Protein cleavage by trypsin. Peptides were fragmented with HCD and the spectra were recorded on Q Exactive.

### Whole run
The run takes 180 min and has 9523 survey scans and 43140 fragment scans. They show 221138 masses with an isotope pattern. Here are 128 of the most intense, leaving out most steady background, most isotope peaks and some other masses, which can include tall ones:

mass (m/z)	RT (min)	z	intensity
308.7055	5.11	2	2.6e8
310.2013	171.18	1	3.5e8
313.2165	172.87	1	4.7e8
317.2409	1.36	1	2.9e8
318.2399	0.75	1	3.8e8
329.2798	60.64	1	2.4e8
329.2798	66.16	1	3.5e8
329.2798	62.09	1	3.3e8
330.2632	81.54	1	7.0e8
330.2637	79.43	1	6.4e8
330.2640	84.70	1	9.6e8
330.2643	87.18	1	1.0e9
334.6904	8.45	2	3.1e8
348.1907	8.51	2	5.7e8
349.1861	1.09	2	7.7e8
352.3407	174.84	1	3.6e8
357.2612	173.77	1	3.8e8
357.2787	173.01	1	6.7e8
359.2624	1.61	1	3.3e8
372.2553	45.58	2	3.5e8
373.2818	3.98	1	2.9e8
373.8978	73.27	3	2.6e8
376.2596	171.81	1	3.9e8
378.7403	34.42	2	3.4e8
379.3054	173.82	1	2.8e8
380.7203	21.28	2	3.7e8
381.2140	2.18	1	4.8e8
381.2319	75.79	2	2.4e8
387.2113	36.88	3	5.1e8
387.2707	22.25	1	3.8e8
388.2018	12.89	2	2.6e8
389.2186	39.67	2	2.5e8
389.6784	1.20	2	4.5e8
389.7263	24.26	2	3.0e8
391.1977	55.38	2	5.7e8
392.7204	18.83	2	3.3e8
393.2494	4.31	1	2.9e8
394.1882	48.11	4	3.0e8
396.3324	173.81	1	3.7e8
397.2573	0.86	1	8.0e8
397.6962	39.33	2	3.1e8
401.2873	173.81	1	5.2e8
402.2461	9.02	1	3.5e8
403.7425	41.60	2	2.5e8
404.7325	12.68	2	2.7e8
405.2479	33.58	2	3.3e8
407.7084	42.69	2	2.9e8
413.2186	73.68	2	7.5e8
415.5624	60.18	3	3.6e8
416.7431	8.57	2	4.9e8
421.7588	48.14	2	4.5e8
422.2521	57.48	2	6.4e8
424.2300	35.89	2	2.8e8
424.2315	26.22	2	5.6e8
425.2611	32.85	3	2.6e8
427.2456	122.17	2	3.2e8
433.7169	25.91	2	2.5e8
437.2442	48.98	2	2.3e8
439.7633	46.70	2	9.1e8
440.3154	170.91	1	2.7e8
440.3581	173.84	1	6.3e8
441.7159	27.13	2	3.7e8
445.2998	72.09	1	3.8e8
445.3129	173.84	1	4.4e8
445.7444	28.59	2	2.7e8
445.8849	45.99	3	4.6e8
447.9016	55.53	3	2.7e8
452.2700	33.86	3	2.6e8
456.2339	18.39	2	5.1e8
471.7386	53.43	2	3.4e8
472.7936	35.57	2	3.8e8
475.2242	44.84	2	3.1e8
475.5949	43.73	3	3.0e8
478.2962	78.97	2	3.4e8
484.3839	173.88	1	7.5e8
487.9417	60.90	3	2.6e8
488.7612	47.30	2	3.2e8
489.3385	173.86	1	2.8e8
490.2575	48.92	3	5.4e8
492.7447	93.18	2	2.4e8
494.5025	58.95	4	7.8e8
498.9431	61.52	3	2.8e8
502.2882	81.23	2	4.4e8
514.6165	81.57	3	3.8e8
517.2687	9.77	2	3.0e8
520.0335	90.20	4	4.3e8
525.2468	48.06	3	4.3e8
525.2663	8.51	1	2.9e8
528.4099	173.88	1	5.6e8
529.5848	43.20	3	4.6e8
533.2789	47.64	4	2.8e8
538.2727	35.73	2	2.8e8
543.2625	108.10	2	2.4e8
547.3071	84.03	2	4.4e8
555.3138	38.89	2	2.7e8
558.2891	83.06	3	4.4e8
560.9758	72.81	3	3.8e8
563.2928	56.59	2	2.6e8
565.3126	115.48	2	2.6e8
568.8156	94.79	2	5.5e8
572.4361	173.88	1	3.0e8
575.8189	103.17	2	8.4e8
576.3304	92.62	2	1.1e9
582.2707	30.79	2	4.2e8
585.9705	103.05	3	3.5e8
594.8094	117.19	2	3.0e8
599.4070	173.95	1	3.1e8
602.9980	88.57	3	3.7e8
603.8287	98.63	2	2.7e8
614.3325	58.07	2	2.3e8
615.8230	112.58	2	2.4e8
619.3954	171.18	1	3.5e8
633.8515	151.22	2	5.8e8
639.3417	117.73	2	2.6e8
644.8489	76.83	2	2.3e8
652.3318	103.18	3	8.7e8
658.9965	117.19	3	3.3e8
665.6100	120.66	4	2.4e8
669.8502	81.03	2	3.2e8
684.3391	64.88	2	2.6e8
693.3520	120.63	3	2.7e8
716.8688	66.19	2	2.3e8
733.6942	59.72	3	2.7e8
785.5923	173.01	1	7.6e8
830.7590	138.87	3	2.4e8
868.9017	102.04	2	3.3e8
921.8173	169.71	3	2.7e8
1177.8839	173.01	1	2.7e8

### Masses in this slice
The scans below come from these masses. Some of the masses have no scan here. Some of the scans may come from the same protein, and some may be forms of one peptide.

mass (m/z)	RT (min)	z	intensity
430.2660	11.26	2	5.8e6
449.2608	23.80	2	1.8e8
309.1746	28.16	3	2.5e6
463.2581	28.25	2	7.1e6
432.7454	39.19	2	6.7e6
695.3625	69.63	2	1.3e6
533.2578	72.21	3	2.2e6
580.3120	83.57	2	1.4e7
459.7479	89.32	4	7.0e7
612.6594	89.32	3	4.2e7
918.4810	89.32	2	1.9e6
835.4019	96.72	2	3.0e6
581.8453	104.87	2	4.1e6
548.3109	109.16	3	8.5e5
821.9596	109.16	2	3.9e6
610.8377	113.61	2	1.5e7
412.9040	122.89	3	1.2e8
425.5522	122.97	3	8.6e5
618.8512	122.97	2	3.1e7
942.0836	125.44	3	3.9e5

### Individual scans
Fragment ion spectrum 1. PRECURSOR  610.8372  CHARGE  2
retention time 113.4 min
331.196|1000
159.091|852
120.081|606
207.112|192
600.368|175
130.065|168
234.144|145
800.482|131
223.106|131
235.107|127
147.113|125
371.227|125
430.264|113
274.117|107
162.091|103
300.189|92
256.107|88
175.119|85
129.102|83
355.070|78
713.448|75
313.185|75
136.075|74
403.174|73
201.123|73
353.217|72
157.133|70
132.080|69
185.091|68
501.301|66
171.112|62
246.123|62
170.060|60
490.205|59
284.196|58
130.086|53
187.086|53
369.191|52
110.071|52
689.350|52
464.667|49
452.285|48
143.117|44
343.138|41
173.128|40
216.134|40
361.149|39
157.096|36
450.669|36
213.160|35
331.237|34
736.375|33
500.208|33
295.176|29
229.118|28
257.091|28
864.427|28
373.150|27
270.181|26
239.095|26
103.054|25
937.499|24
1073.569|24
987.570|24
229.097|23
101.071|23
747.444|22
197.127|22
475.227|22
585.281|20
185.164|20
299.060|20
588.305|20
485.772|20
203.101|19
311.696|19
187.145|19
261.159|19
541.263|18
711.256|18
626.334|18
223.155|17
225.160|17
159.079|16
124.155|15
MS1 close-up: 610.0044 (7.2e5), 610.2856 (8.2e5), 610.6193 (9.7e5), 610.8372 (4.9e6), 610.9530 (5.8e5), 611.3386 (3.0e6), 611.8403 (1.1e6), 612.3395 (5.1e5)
Identified fragments: {"y1": 147.113, "y2": 234.144, "y3": 331.196, "y4": 430.264, "y5": 501.301, "y6": 600.368, "y7": 713.448, "y8": 800.482, "b2": 235.107, "y1-H2O": 129.102, "y1-NH3": 130.086, "y2-H2O": 216.134, "y3-H2O": 313.185, "b3-H2O": 403.174, "b4-H2O": 490.205, "a2": 207.112, "VA-CO internal": 143.117, "PS-CO internal": 157.096, "VA internal": 171.112, "SI-CO internal": 173.128, "PS internal": 185.091, "IV-CO internal": 185.164, "VP internal": 197.127, "SI internal": 201.123, "IV internal": 213.160, "SW-CO internal": 246.123, "SW-H2O internal": 256.107, "VAV internal": 270.181, "SW internal": 274.117, "IVA internal": 284.196, "SIV internal": 300.189, "SWS-H2O internal": 343.138, "SWS internal": 361.149, "SIVA internal": 371.227, "Imm-F": 120.081, "Imm-W": 159.091}
Interpretation: FSWSIVAVPSK
Conf.: 99%

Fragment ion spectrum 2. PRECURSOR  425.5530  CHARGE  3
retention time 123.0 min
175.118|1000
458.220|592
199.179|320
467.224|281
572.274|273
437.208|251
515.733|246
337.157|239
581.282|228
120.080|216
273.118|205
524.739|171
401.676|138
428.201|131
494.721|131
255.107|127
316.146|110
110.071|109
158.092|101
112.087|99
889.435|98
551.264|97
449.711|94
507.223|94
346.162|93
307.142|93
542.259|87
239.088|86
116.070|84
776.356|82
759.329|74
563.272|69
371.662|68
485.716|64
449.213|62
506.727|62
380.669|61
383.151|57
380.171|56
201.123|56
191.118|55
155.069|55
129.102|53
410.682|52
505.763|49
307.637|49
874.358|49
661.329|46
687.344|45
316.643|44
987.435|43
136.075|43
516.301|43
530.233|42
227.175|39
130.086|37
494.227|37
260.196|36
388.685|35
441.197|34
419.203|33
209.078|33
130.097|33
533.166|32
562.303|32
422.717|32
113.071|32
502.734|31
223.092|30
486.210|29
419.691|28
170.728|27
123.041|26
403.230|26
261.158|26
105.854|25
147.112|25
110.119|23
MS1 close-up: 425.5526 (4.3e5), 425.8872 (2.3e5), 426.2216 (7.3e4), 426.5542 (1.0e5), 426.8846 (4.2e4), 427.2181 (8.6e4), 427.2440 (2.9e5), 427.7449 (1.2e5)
Identified fragments: {"y1": 175.118, "y3": 403.230, "y4": 516.301, "y6²⁺": 410.682, "y7²⁺": 467.224, "y8²⁺": 524.739, "y9²⁺": 581.282, "b2": 227.175, "b6": 759.329, "b6²⁺": 380.171, "y1-NH3": 158.092, "y2-NH3": 273.118, "y6-H2O²⁺": 401.676, "y7-H2O²⁺": 458.220, "y8-H2O²⁺": 515.733, "y9-H2O²⁺": 572.274, "a2": 199.179, "DIE[Cation:K]H internal": 533.166, "Imm-H": 110.071, "Imm-R-NH3": 112.087}
Interpretation: ILDIEHLLDR with a potassium ion in place of a proton (+37.956 Da); the site is not settled
Conf.: 90%

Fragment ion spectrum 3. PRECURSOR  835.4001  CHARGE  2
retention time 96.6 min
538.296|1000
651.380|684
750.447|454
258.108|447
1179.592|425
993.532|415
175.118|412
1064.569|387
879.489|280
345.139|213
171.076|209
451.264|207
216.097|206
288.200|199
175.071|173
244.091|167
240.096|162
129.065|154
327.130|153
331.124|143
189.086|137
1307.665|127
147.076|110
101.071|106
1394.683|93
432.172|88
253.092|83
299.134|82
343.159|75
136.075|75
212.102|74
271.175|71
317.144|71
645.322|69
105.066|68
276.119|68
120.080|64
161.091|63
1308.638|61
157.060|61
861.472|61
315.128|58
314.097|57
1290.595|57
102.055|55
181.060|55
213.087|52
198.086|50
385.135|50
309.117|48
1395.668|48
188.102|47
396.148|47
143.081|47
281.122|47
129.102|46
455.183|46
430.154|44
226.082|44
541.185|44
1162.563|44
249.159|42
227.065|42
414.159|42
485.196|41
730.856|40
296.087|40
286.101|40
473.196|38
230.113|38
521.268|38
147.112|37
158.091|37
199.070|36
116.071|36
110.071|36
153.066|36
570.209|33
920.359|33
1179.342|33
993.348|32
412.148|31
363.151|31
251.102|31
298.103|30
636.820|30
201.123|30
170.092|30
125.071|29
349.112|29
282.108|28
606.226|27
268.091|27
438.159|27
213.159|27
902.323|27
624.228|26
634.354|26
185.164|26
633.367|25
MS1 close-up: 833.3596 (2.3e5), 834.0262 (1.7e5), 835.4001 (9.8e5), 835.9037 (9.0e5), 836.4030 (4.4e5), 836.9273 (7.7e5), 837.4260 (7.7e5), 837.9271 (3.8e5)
Identified fragments: none
Interpretation: no confident match

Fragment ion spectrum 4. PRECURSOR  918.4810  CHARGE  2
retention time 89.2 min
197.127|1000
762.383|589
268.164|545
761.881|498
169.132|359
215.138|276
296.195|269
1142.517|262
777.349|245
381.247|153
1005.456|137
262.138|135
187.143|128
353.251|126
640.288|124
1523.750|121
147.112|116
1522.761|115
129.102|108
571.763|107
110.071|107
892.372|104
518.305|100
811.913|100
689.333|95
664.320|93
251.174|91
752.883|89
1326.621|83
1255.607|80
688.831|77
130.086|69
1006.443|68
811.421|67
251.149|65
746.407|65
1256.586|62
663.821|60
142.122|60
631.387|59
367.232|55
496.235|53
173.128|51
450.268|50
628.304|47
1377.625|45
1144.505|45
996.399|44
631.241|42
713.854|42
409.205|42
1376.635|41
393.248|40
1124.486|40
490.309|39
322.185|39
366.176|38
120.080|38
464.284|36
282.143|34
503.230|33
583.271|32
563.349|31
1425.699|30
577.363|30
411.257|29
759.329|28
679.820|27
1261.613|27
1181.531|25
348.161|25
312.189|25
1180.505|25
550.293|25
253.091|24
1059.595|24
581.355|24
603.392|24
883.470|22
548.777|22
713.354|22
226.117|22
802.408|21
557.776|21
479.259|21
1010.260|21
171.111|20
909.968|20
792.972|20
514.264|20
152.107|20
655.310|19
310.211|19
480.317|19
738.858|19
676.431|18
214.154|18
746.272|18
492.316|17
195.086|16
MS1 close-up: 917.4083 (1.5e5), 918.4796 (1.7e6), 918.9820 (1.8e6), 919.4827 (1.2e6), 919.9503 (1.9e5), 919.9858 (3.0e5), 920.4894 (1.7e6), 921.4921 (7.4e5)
Identified fragments: {"y1": 147.112, "y2": 262.138, "y3": 409.205, "y4": 496.235, "y5": 583.271, "y6": 640.288, "y7": 777.349, "y8": 892.372, "y9": 1005.456, "y9²⁺": 503.230, "y10": 1142.517, "y10²⁺": 571.763, "y11": 1255.607, "y11²⁺": 628.304, "y12": 1326.621, "y12²⁺": 663.821, "y13": 1425.699, "y13²⁺": 713.354, "y14": 1522.761, "y14²⁺": 761.881, "y15²⁺": 811.421, "b2": 215.138, "b4": 411.257, "b6": 581.355, "y1-H2O": 129.102, "y1-NH3": 130.086, "y7-H2O": 759.329, "y12-NH3²⁺": 655.310, "y14-H2O²⁺": 752.883, "y15-H2O²⁺": 802.408, "b2-H2O": 197.127, "b3-H2O": 296.195, "b4-H2O": 393.248, "b5-H2O": 492.316, "b6-H2O": 563.349, "b7-H2O": 676.431, "a2": 187.143, "p-NH3²⁺": 909.968, "VA internal": 171.111, "HG internal": 195.086, "IH internal": 251.149, "DH internal": 253.091, "PVA internal": 268.164, "AIH internal": 322.185, "HLD internal": 366.176, "VPVA internal": 367.232, "PVAI internal": 381.247, "IHLD internal": 479.259, "PVAIH internal": 518.305, "PVAIHL internal": 631.387, "Imm-H": 110.071, "Imm-F": 120.080, "y12²⁺+i": 664.320, "y14²⁺+i": 762.383}
Interpretation: ITVPVAIHLDHGSSFDK
Conf.: 99%

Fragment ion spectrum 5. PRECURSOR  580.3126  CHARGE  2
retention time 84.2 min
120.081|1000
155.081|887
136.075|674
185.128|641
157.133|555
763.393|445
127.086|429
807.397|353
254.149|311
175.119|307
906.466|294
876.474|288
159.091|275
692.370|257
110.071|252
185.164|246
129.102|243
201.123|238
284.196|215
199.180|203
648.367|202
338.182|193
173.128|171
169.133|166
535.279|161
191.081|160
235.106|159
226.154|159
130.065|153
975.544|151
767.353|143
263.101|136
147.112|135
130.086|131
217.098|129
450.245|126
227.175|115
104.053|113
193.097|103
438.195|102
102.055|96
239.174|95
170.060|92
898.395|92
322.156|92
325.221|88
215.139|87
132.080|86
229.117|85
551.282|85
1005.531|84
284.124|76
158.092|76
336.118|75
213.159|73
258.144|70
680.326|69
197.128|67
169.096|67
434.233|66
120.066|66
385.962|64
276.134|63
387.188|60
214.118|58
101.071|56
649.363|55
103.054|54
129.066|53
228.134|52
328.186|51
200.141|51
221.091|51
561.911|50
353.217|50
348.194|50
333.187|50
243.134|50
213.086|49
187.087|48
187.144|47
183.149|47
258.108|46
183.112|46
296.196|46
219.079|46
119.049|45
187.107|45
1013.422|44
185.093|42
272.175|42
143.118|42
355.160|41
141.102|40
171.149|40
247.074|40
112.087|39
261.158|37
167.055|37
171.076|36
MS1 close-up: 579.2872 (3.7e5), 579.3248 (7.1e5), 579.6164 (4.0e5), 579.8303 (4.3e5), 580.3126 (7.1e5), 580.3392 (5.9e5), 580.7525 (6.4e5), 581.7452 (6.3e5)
Identified fragments: {"y1": 175.119, "y3": 450.245, "y5": 692.370, "y6": 807.397, "y7": 906.466, "y8": 1005.531, "b2": 155.081, "b3": 254.149, "b4": 353.217, "y1-NH3": 158.092, "a2": 127.086, "a3": 226.154, "a4": 325.221, "PVV internal": 296.196, "VDI internal": 328.186, "Imm-Q": 101.071, "Imm-E": 102.055, "Imm-R-NH3": 112.087, "Imm-F": 120.081}
Interpretation: GPVVDIEFQR
Conf.: 99%

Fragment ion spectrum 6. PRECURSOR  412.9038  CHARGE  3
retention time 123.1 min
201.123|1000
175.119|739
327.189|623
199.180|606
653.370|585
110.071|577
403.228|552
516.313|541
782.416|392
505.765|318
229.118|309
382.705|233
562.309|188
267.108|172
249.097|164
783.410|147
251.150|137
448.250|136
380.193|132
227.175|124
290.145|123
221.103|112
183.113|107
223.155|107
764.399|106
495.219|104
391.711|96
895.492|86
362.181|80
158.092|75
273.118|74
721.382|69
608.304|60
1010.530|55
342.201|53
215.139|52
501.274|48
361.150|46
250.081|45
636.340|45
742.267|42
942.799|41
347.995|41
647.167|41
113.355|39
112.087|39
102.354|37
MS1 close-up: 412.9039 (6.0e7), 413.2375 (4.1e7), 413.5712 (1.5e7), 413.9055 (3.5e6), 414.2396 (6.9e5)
Compared with scan 2, the neutral mass is about 37.95 Da lighter. The peaks in common include scan 2's b2, y1, y3 and y4. Moved by the same mass, divided by the ion's charge: scan 2's b6 to 721.382, y6²⁺ to 391.711, y7²⁺ to 448.250, y8²⁺ to 505.765, y9²⁺ to 562.309.
Identified fragments: {"y1": 175.119, "y2": 290.145, "y3": 403.228, "y4": 516.313, "y5": 653.370, "y5²⁺": 327.189, "y6": 782.416, "y6²⁺": 391.711, "y7": 895.492, "y7²⁺": 448.250, "y8": 1010.530, "y8²⁺": 505.765, "y9²⁺": 562.309, "b2": 227.175, "b3": 342.201, "b6": 721.382, "y1-NH3": 158.092, "y2-NH3": 273.118, "y5-NH3": 636.340, "y6-H2O": 764.399, "y6-H2O²⁺": 382.705, "a2": 199.180, "LD-CO internal": 201.123, "HL-CO internal": 223.155, "LD internal": 229.118, "EH-H2O internal": 249.097, "HL internal": 251.150, "EH internal": 267.108, "IEH-H2O internal": 362.181, "IEH internal": 380.193, "DIEH internal": 495.219, "Imm-H": 110.071, "Imm-R-NH3": 112.087}
Interpretation: ILDIEHLLDR
Conf.: 99%

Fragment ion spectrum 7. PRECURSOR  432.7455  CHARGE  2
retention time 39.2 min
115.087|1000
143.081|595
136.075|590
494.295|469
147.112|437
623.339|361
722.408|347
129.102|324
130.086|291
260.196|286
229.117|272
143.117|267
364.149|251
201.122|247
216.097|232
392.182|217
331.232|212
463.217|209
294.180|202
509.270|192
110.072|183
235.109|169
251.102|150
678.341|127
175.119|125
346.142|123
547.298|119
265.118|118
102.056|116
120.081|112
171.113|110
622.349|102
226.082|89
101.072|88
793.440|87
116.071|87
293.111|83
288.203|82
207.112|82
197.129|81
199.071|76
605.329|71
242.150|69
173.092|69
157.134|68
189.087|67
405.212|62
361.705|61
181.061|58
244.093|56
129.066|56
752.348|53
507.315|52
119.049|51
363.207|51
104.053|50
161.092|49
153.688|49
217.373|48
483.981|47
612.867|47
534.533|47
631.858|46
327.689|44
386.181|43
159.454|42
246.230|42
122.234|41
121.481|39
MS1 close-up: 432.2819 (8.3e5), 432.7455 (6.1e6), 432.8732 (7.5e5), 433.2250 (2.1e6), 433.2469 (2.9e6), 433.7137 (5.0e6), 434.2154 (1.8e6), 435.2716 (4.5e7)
Identified fragments: {"y1": 147.112, "y2": 260.196, "y3": 331.232, "y4": 494.295, "y5": 623.339, "y6": 722.408, "y6²⁺": 361.705, "y7": 793.440, "b2": 143.081, "b3": 242.150, "y1-H2O": 129.102, "y1-NH3": 130.086, "y5-H2O": 605.329, "a2": 115.087, "AV-CO internal": 143.117, "AV internal": 171.113, "VE-CO internal": 201.122, "YA-CO internal": 207.112, "VE internal": 229.117, "YA internal": 235.109, "EY-CO internal": 265.118, "EY internal": 293.111, "EYA internal": 364.149, "VEY internal": 392.182, "AVEY internal": 463.217, "Imm-E": 102.056, "Imm-Y": 136.075}
Interpretation: AAVEYAIK
Conf.: 99%

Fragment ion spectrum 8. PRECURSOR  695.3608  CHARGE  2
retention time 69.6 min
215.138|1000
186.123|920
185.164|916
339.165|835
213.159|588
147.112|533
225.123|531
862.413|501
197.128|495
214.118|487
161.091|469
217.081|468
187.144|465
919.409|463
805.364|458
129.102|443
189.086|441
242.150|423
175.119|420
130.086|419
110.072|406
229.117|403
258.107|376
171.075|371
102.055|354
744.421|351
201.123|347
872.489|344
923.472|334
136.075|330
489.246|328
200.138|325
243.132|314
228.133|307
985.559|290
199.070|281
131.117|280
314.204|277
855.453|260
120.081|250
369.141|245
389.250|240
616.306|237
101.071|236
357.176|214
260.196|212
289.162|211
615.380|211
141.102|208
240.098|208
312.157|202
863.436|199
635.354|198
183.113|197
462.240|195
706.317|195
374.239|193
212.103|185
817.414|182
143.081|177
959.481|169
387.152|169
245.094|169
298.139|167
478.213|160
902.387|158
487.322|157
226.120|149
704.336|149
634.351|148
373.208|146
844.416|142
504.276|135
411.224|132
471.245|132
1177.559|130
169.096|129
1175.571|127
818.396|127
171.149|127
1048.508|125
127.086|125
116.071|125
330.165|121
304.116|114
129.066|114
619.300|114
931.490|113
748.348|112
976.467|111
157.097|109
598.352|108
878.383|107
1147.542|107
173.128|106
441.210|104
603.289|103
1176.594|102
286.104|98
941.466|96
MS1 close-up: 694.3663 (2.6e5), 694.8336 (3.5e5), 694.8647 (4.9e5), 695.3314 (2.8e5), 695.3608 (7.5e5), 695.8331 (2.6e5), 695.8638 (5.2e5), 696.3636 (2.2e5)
Identified fragments: {"y1": 147.112, "y2": 260.196, "y3": 374.239, "y4": 487.322, "y5": 615.380, "y6": 744.421, "y7": 872.489, "y8": 985.559, "b2": 189.086, "y1-H2O": 129.102, "y1-NH3": 130.086, "y5-NH3": 598.352, "y7-NH3": 855.453, "b2-H2O": 171.075, "b3-H2O": 258.107, "b4-H2O": 387.152, "a2": 161.091, "Imm-Q": 101.071, "Imm-E": 102.055}
Interpretation: TSSELQEQLNLK
Conf.: 99%

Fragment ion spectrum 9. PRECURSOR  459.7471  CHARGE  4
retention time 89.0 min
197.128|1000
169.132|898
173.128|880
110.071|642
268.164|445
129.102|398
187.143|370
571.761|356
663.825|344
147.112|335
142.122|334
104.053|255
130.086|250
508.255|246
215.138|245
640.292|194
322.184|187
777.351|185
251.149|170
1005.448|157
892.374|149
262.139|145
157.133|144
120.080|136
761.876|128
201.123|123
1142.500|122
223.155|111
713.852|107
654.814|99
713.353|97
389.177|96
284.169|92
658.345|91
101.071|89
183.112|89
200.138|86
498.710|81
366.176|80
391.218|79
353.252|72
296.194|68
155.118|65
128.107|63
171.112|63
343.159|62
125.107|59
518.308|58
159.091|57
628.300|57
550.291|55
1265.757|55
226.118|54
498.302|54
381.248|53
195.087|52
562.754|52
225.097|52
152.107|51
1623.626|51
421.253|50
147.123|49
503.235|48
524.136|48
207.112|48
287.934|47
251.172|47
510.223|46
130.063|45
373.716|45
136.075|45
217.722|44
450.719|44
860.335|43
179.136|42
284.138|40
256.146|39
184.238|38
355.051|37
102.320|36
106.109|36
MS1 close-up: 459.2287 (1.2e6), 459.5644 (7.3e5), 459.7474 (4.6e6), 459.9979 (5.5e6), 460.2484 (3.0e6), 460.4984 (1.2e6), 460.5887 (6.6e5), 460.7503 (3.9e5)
The same neutral mass as scan 4, at another charge and at about the same time. The peaks in common include that scan's y9, y9²⁺, y10, y10²⁺, y11²⁺, y12²⁺, y13²⁺ and y14²⁺.
Identified fragments: {"y1": 147.112, "y2": 262.139, "y6": 640.292, "y7": 777.351, "y7²⁺": 389.177, "y8": 892.374, "y9": 1005.448, "y9²⁺": 503.235, "y10": 1142.500, "y10²⁺": 571.761, "y11²⁺": 628.300, "y12²⁺": 663.825, "y13²⁺": 713.353, "y14²⁺": 761.876, "y14³⁺": 508.255, "b2": 215.138, "y1-H2O": 129.102, "y1-NH3": 130.086, "y10-H2O²⁺": 562.754, "y12-H2O²⁺": 654.814, "b2-H2O": 197.128, "b3-H2O": 296.194, "a2": 187.143, "VA internal": 171.112, "TV-CO internal": 173.128, "TV-H2O internal": 183.112, "HG internal": 195.087, "TV internal": 201.123, "IH-CO internal": 223.155, "IH internal": 251.149, "PVA internal": 268.164, "AIH internal": 322.184, "HLD internal": 366.176, "PVAI internal": 381.248, "VAIH internal": 421.253, "PVAIH internal": 518.308, "Imm-H": 110.071, "Imm-F": 120.080, "y13²⁺+i": 713.852}
Interpretation: ITVPVAIHLDHGSSFDK
Conf.: 99%

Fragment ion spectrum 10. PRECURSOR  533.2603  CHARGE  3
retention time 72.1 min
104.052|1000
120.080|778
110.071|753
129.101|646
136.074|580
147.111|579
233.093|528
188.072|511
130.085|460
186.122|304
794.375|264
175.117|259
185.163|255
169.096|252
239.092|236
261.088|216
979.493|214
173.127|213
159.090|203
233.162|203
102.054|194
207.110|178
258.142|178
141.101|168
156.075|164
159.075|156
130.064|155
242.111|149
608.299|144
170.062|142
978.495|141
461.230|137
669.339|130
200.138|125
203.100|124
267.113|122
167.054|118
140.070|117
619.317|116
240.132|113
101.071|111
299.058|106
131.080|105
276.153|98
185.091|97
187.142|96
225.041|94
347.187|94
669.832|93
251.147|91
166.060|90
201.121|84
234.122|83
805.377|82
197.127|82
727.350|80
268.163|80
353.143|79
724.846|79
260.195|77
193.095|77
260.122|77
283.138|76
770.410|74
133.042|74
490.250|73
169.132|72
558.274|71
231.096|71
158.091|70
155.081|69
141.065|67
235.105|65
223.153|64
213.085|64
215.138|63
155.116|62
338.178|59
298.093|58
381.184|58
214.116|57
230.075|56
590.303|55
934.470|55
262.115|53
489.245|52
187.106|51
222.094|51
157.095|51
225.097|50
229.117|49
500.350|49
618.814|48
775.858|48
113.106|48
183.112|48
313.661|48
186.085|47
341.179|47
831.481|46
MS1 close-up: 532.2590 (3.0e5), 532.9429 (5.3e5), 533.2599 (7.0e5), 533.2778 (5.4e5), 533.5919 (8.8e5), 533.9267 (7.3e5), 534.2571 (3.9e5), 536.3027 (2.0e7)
Identified fragments: {"y1": 147.111, "y2": 276.153, "y3": 347.187, "y4": 461.230, "y5": 608.299, "y6": 794.375, "y7": 979.493, "y7²⁺": 490.250, "y9²⁺": 590.303, "y10²⁺": 618.814, "y11²⁺": 669.339, "b2": 261.088, "y1-H2O": 129.101, "y1-NH3": 130.085, "y2-H2O": 258.142, "y12-H2O²⁺": 724.846, "a2": 233.093, "TGT-H2O internal": 242.111, "TGT internal": 260.122, "Imm-E": 102.054, "Imm-M": 104.052, "Imm-F": 120.080, "Imm-W": 159.090}
Interpretation: METGTVK[Carbamidomethyl]WFNAEK
Conf.: 90%

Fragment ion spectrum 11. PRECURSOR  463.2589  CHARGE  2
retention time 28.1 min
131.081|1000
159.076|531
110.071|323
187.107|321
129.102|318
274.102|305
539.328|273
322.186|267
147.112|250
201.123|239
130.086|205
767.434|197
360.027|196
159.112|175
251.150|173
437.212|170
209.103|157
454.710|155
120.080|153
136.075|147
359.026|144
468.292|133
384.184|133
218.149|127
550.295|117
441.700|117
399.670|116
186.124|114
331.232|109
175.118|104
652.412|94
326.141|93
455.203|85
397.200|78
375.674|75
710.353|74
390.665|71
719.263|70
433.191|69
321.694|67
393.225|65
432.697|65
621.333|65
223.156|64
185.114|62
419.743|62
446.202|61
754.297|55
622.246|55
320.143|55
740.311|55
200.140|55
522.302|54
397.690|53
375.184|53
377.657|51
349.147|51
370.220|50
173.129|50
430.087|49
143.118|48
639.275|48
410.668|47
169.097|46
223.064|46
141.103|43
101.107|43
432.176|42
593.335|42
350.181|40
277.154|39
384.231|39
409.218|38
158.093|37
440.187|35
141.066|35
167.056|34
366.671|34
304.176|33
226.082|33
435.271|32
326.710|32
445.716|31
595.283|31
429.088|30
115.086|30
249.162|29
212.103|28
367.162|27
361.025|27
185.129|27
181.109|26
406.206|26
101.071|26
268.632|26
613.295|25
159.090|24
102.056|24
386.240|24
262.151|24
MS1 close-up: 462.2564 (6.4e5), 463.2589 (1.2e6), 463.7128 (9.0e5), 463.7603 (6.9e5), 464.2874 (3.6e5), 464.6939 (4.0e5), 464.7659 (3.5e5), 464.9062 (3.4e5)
Identified fragments: {"y1": 147.112, "y2": 218.149, "y3": 331.232, "y4": 468.292, "y5": 539.328, "y6": 652.412, "y6²⁺": 326.710, "y7": 767.434, "y8²⁺": 419.743, "b2": 159.076, "b3": 274.102, "b6": 595.283, "y1-H2O": 129.102, "y1-NH3": 130.086, "y2-H2O": 200.140, "y2-NH3": 201.123, "y5-NH3": 522.302, "b2-H2O": 141.066, "a2": 131.081, "AH-CO internal": 181.109, "IA internal": 185.129, "AH internal": 209.103, "HL-CO internal": 223.156, "HL internal": 251.150, "IAH internal": 322.186, "AHLA internal": 393.225, "IAHL internal": 435.271, "DIAH internal": 437.212, "Imm-K": 101.107, "Imm-H": 110.071}
Interpretation: SADIAHLAK
Conf.: 99%

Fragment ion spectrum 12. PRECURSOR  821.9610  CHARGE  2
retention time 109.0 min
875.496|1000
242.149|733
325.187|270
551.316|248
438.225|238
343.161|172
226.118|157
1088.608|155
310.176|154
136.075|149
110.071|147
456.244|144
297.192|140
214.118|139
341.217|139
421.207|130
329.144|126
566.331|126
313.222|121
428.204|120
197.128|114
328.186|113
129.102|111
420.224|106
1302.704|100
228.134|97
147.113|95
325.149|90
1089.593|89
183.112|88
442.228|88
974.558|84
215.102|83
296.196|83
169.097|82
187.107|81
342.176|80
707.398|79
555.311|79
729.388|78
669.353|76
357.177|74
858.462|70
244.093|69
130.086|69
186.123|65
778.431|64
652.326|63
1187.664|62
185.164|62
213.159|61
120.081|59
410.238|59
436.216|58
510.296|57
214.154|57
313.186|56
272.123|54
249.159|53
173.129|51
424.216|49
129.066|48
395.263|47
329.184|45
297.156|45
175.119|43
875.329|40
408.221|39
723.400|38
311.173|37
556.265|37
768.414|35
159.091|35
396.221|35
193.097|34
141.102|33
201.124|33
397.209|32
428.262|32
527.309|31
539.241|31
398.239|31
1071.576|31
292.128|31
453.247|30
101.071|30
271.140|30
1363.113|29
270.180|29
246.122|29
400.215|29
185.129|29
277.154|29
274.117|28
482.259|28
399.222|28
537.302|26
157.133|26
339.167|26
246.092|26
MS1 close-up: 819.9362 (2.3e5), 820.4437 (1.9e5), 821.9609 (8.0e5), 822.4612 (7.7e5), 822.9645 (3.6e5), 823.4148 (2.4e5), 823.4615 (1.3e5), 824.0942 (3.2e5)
Identified fragments: {"y1": 147.113, "y2": 310.176, "y4": 551.316, "y6": 707.398, "y7": 778.431, "y8": 875.496, "y9": 974.558, "y10": 1088.608, "y11": 1187.664, "y12": 1302.704, "b2": 129.066, "b3": 242.149, "b4": 341.217, "b5": 456.244, "b6": 555.311, "b7": 669.353, "b8": 768.414, "y1-H2O": 129.102, "y1-NH3": 130.086, "y3-H2O": 420.224, "y3-NH3": 421.207, "y8-NH3": 858.462, "y10-NH3": 1071.576, "b6-H2O": 537.302, "b7-NH3": 652.326, "a2": 101.071, "a3": 214.154, "a4": 313.222, "PA-CO internal": 141.102, "AI-CO internal": 157.133, "PA internal": 169.097, "AI internal": 185.129, "IV-CO internal": 185.164, "VN-CO internal": 186.123, "VD-CO internal": 187.107, "VP internal": 197.128, "IV internal": 213.159, "VN internal": 214.118, "VD internal": 215.102, "PAG internal": 226.118, "AGV internal": 228.134, "GVI internal": 270.180, "QY internal": 292.128, "VNV internal": 313.186, "VPAG internal": 325.187, "IVD internal": 328.186, "DVN internal": 329.144, "GVIQ internal": 398.239, "AIVD internal": 399.222, "VNVP internal": 410.238, "PAGVIQ internal": 566.331, "Imm-Y": 136.075}
Interpretation: GAIVDVNVPAGVIQYK
Conf.: 99%

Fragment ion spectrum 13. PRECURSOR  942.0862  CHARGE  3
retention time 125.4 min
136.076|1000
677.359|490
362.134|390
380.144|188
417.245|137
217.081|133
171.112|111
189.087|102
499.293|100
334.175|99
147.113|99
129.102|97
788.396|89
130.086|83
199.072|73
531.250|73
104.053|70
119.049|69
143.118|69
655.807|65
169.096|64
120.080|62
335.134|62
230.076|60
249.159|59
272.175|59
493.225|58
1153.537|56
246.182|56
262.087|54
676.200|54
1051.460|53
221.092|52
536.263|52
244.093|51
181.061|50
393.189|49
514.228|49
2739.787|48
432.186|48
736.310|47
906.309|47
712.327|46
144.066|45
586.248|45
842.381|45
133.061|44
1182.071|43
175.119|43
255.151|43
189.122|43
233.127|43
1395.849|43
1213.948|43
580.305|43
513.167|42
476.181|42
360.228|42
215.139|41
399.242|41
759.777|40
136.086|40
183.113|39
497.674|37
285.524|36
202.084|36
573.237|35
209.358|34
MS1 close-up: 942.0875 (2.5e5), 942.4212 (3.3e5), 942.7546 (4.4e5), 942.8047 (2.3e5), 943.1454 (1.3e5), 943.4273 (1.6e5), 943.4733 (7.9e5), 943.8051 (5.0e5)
Identified fragments: {"y1": 147.113, "y2": 246.182, "y3": 360.228, "y4": 417.245, "y5": 580.305, "y6": 677.359, "b2": 217.081, "b3": 380.144, "b4": 493.225, "b6": 736.310, "y1-H2O": 129.102, "y1-NH3": 130.086, "y7-NH3": 788.396, "b2-H2O": 199.072, "b3-H2O": 362.134, "a2": 189.087, "GL-CO internal": 143.118, "GL internal": 171.112, "DN-CO internal": 202.084, "LT internal": 215.139, "YG internal": 221.092, "DN internal": 230.076, "DQ internal": 244.093, "YGL internal": 334.175, "YGN internal": 335.134, "PYGN internal": 432.186, "Imm-M": 104.053, "Imm-Y": 136.076}
Interpretation: DTYLDQDNINMYGLTDM[Oxidation]QPYGNVK
Conf.: 60%
Other contenders: DTYLDQDNINM[Oxidation]YGLTDMQPYGNVK (prob. 30%)

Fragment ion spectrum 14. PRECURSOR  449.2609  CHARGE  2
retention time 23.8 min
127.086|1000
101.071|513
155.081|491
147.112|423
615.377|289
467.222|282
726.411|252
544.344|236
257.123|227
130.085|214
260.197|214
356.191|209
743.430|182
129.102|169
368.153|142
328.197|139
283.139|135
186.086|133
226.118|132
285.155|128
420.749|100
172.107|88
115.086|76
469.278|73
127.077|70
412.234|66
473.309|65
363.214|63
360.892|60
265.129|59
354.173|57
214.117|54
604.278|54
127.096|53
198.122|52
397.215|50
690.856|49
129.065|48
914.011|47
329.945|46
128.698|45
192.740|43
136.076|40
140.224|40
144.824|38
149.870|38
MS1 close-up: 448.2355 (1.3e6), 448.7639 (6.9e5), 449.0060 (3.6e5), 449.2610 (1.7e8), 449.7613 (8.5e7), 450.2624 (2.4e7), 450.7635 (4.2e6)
Identified fragments: {"y1": 147.112, "y2": 260.197, "y4": 473.309, "y5": 544.344, "y6": 615.377, "y7": 743.430, "y8²⁺": 420.749, "b2": 155.081, "b3": 283.139, "b4": 354.173, "y1-H2O": 129.102, "y1-NH3": 130.085, "y7-NH3": 726.411, "y8-NH3²⁺": 412.234, "b3-H2O": 265.129, "a2": 127.086, "AN internal": 186.086, "PQ-CO internal": 198.122, "NV internal": 214.117, "PQ internal": 226.118, "AAN internal": 257.123, "ANV internal": 285.155, "AANV internal": 356.191, "Imm-Q": 101.071}
Interpretation: GPQAANVIK
Conf.: 99%

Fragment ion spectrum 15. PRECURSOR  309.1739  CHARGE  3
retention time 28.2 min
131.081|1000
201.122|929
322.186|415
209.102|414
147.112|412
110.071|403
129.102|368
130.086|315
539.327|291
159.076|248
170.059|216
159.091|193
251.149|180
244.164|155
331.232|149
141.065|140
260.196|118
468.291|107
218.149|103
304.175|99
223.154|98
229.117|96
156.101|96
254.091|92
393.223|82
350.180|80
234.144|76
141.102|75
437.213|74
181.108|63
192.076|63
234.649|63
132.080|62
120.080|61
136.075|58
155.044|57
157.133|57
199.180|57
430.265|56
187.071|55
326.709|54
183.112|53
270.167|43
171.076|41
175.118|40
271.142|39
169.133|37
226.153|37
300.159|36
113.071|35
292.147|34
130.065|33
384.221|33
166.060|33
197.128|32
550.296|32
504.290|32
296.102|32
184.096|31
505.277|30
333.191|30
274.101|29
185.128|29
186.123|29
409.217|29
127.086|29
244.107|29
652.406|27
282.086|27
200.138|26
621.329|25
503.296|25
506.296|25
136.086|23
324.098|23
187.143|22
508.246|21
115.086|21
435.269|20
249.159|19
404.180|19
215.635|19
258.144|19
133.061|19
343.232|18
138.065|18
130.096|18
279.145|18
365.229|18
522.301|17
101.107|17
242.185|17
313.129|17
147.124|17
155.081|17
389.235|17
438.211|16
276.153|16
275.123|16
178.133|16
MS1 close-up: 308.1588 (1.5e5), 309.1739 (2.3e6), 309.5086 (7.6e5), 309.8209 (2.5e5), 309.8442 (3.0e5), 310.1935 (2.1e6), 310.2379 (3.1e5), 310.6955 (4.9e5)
The same neutral mass as scan 11, in a different charge state and at about the same time. Recurring here: that scan's b3, y1, y2, y3, y4, y5, y6 and y6²⁺.
Identified fragments: {"y1": 147.112, "y2": 218.149, "y3": 331.232, "y4": 468.291, "y4²⁺": 234.649, "y5": 539.327, "y5²⁺": 270.167, "y6": 652.406, "y6²⁺": 326.709, "y7²⁺": 384.221, "b2": 159.076, "b3": 274.101, "y1-H2O": 129.102, "y1-NH3": 130.086, "y2-H2O": 200.138, "y2-NH3": 201.122, "y5-NH3": 522.301, "b2-H2O": 141.065, "a2": 131.081, "IA-CO internal": 157.133, "AH-CO internal": 181.108, "IA internal": 185.128, "AD internal": 187.071, "AH internal": 209.102, "HL-CO internal": 223.154, "DI internal": 229.117, "HL internal": 251.149, "IAH internal": 322.186, "AHLA internal": 393.223, "IAHL internal": 435.269, "DIAH internal": 437.213, "Imm-K": 101.107, "Imm-H": 110.071}
Interpretation: SADIAHLAK
Conf.: 99%

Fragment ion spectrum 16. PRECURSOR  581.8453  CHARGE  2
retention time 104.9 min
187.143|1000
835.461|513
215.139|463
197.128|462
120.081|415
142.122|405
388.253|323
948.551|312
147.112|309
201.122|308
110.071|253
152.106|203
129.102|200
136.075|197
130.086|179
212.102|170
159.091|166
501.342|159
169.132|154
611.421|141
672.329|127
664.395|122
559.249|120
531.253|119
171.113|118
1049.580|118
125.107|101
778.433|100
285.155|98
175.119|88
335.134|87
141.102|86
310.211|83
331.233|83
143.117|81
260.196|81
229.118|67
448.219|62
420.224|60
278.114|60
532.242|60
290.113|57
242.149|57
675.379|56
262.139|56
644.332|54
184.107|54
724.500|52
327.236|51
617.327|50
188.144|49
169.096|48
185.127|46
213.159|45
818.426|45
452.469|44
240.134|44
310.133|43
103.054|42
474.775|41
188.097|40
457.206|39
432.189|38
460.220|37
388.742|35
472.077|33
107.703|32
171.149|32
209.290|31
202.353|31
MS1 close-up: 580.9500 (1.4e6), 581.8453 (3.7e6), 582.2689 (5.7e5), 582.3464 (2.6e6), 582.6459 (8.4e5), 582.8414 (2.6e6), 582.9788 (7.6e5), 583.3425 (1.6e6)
Identified fragments: {"y1": 147.112, "y2": 260.196, "y3": 331.233, "y4": 388.253, "y5": 501.342, "y6": 664.395, "y7": 778.433, "y8": 835.461, "y9": 948.551, "y9²⁺": 474.775, "y10": 1049.580, "b2": 215.139, "y1-H2O": 129.102, "y1-NH3": 130.086, "y8-NH3": 818.426, "b2-H2O": 197.128, "b3-H2O": 310.211, "b6-H2O": 644.332, "a2": 187.143, "LG-CO internal": 143.117, "LG internal": 171.113, "AI internal": 185.127, "IGA internal": 242.149, "NY internal": 278.114, "LGN internal": 285.155, "GNY internal": 335.134, "LGNY internal": 448.219, "Imm-Y": 136.075}
Interpretation: LTLGNYIGAIK
Conf.: 99%

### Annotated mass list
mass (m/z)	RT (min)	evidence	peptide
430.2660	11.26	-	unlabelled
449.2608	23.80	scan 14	GPQAANVIK
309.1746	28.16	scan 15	SADIAHLAK
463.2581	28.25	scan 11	SADIAHLAK
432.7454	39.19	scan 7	AAVEYAIK
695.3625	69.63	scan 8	TSSELQEQLNLK
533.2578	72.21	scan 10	METGTVK[Carbamidomethyl]WFNAEK
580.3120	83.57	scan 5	GPVVDIEFQR
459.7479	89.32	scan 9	ITVPVAIHLDHGSSFDK
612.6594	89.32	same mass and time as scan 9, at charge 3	ITVPVAIHLDHGSSFDK
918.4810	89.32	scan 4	ITVPVAIHLDHGSSFDK
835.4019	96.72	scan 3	unlabelled
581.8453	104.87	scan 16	LTLGNYIGAIK
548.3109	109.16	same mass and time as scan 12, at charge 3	GAIVDVNVPAGVIQYK
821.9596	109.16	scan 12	GAIVDVNVPAGVIQYK
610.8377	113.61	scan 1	FSWSIVAVPSK
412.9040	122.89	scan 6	ILDIEHLLDR
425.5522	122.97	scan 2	ILDIEHLLDR + a potassium ion in place of a proton (+37.956 Da) (site open)
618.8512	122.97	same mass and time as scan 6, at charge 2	ILDIEHLLDR
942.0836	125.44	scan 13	DTYLDQDNINMYGLTDM[Oxidation]QPYGNVK (site uncertain)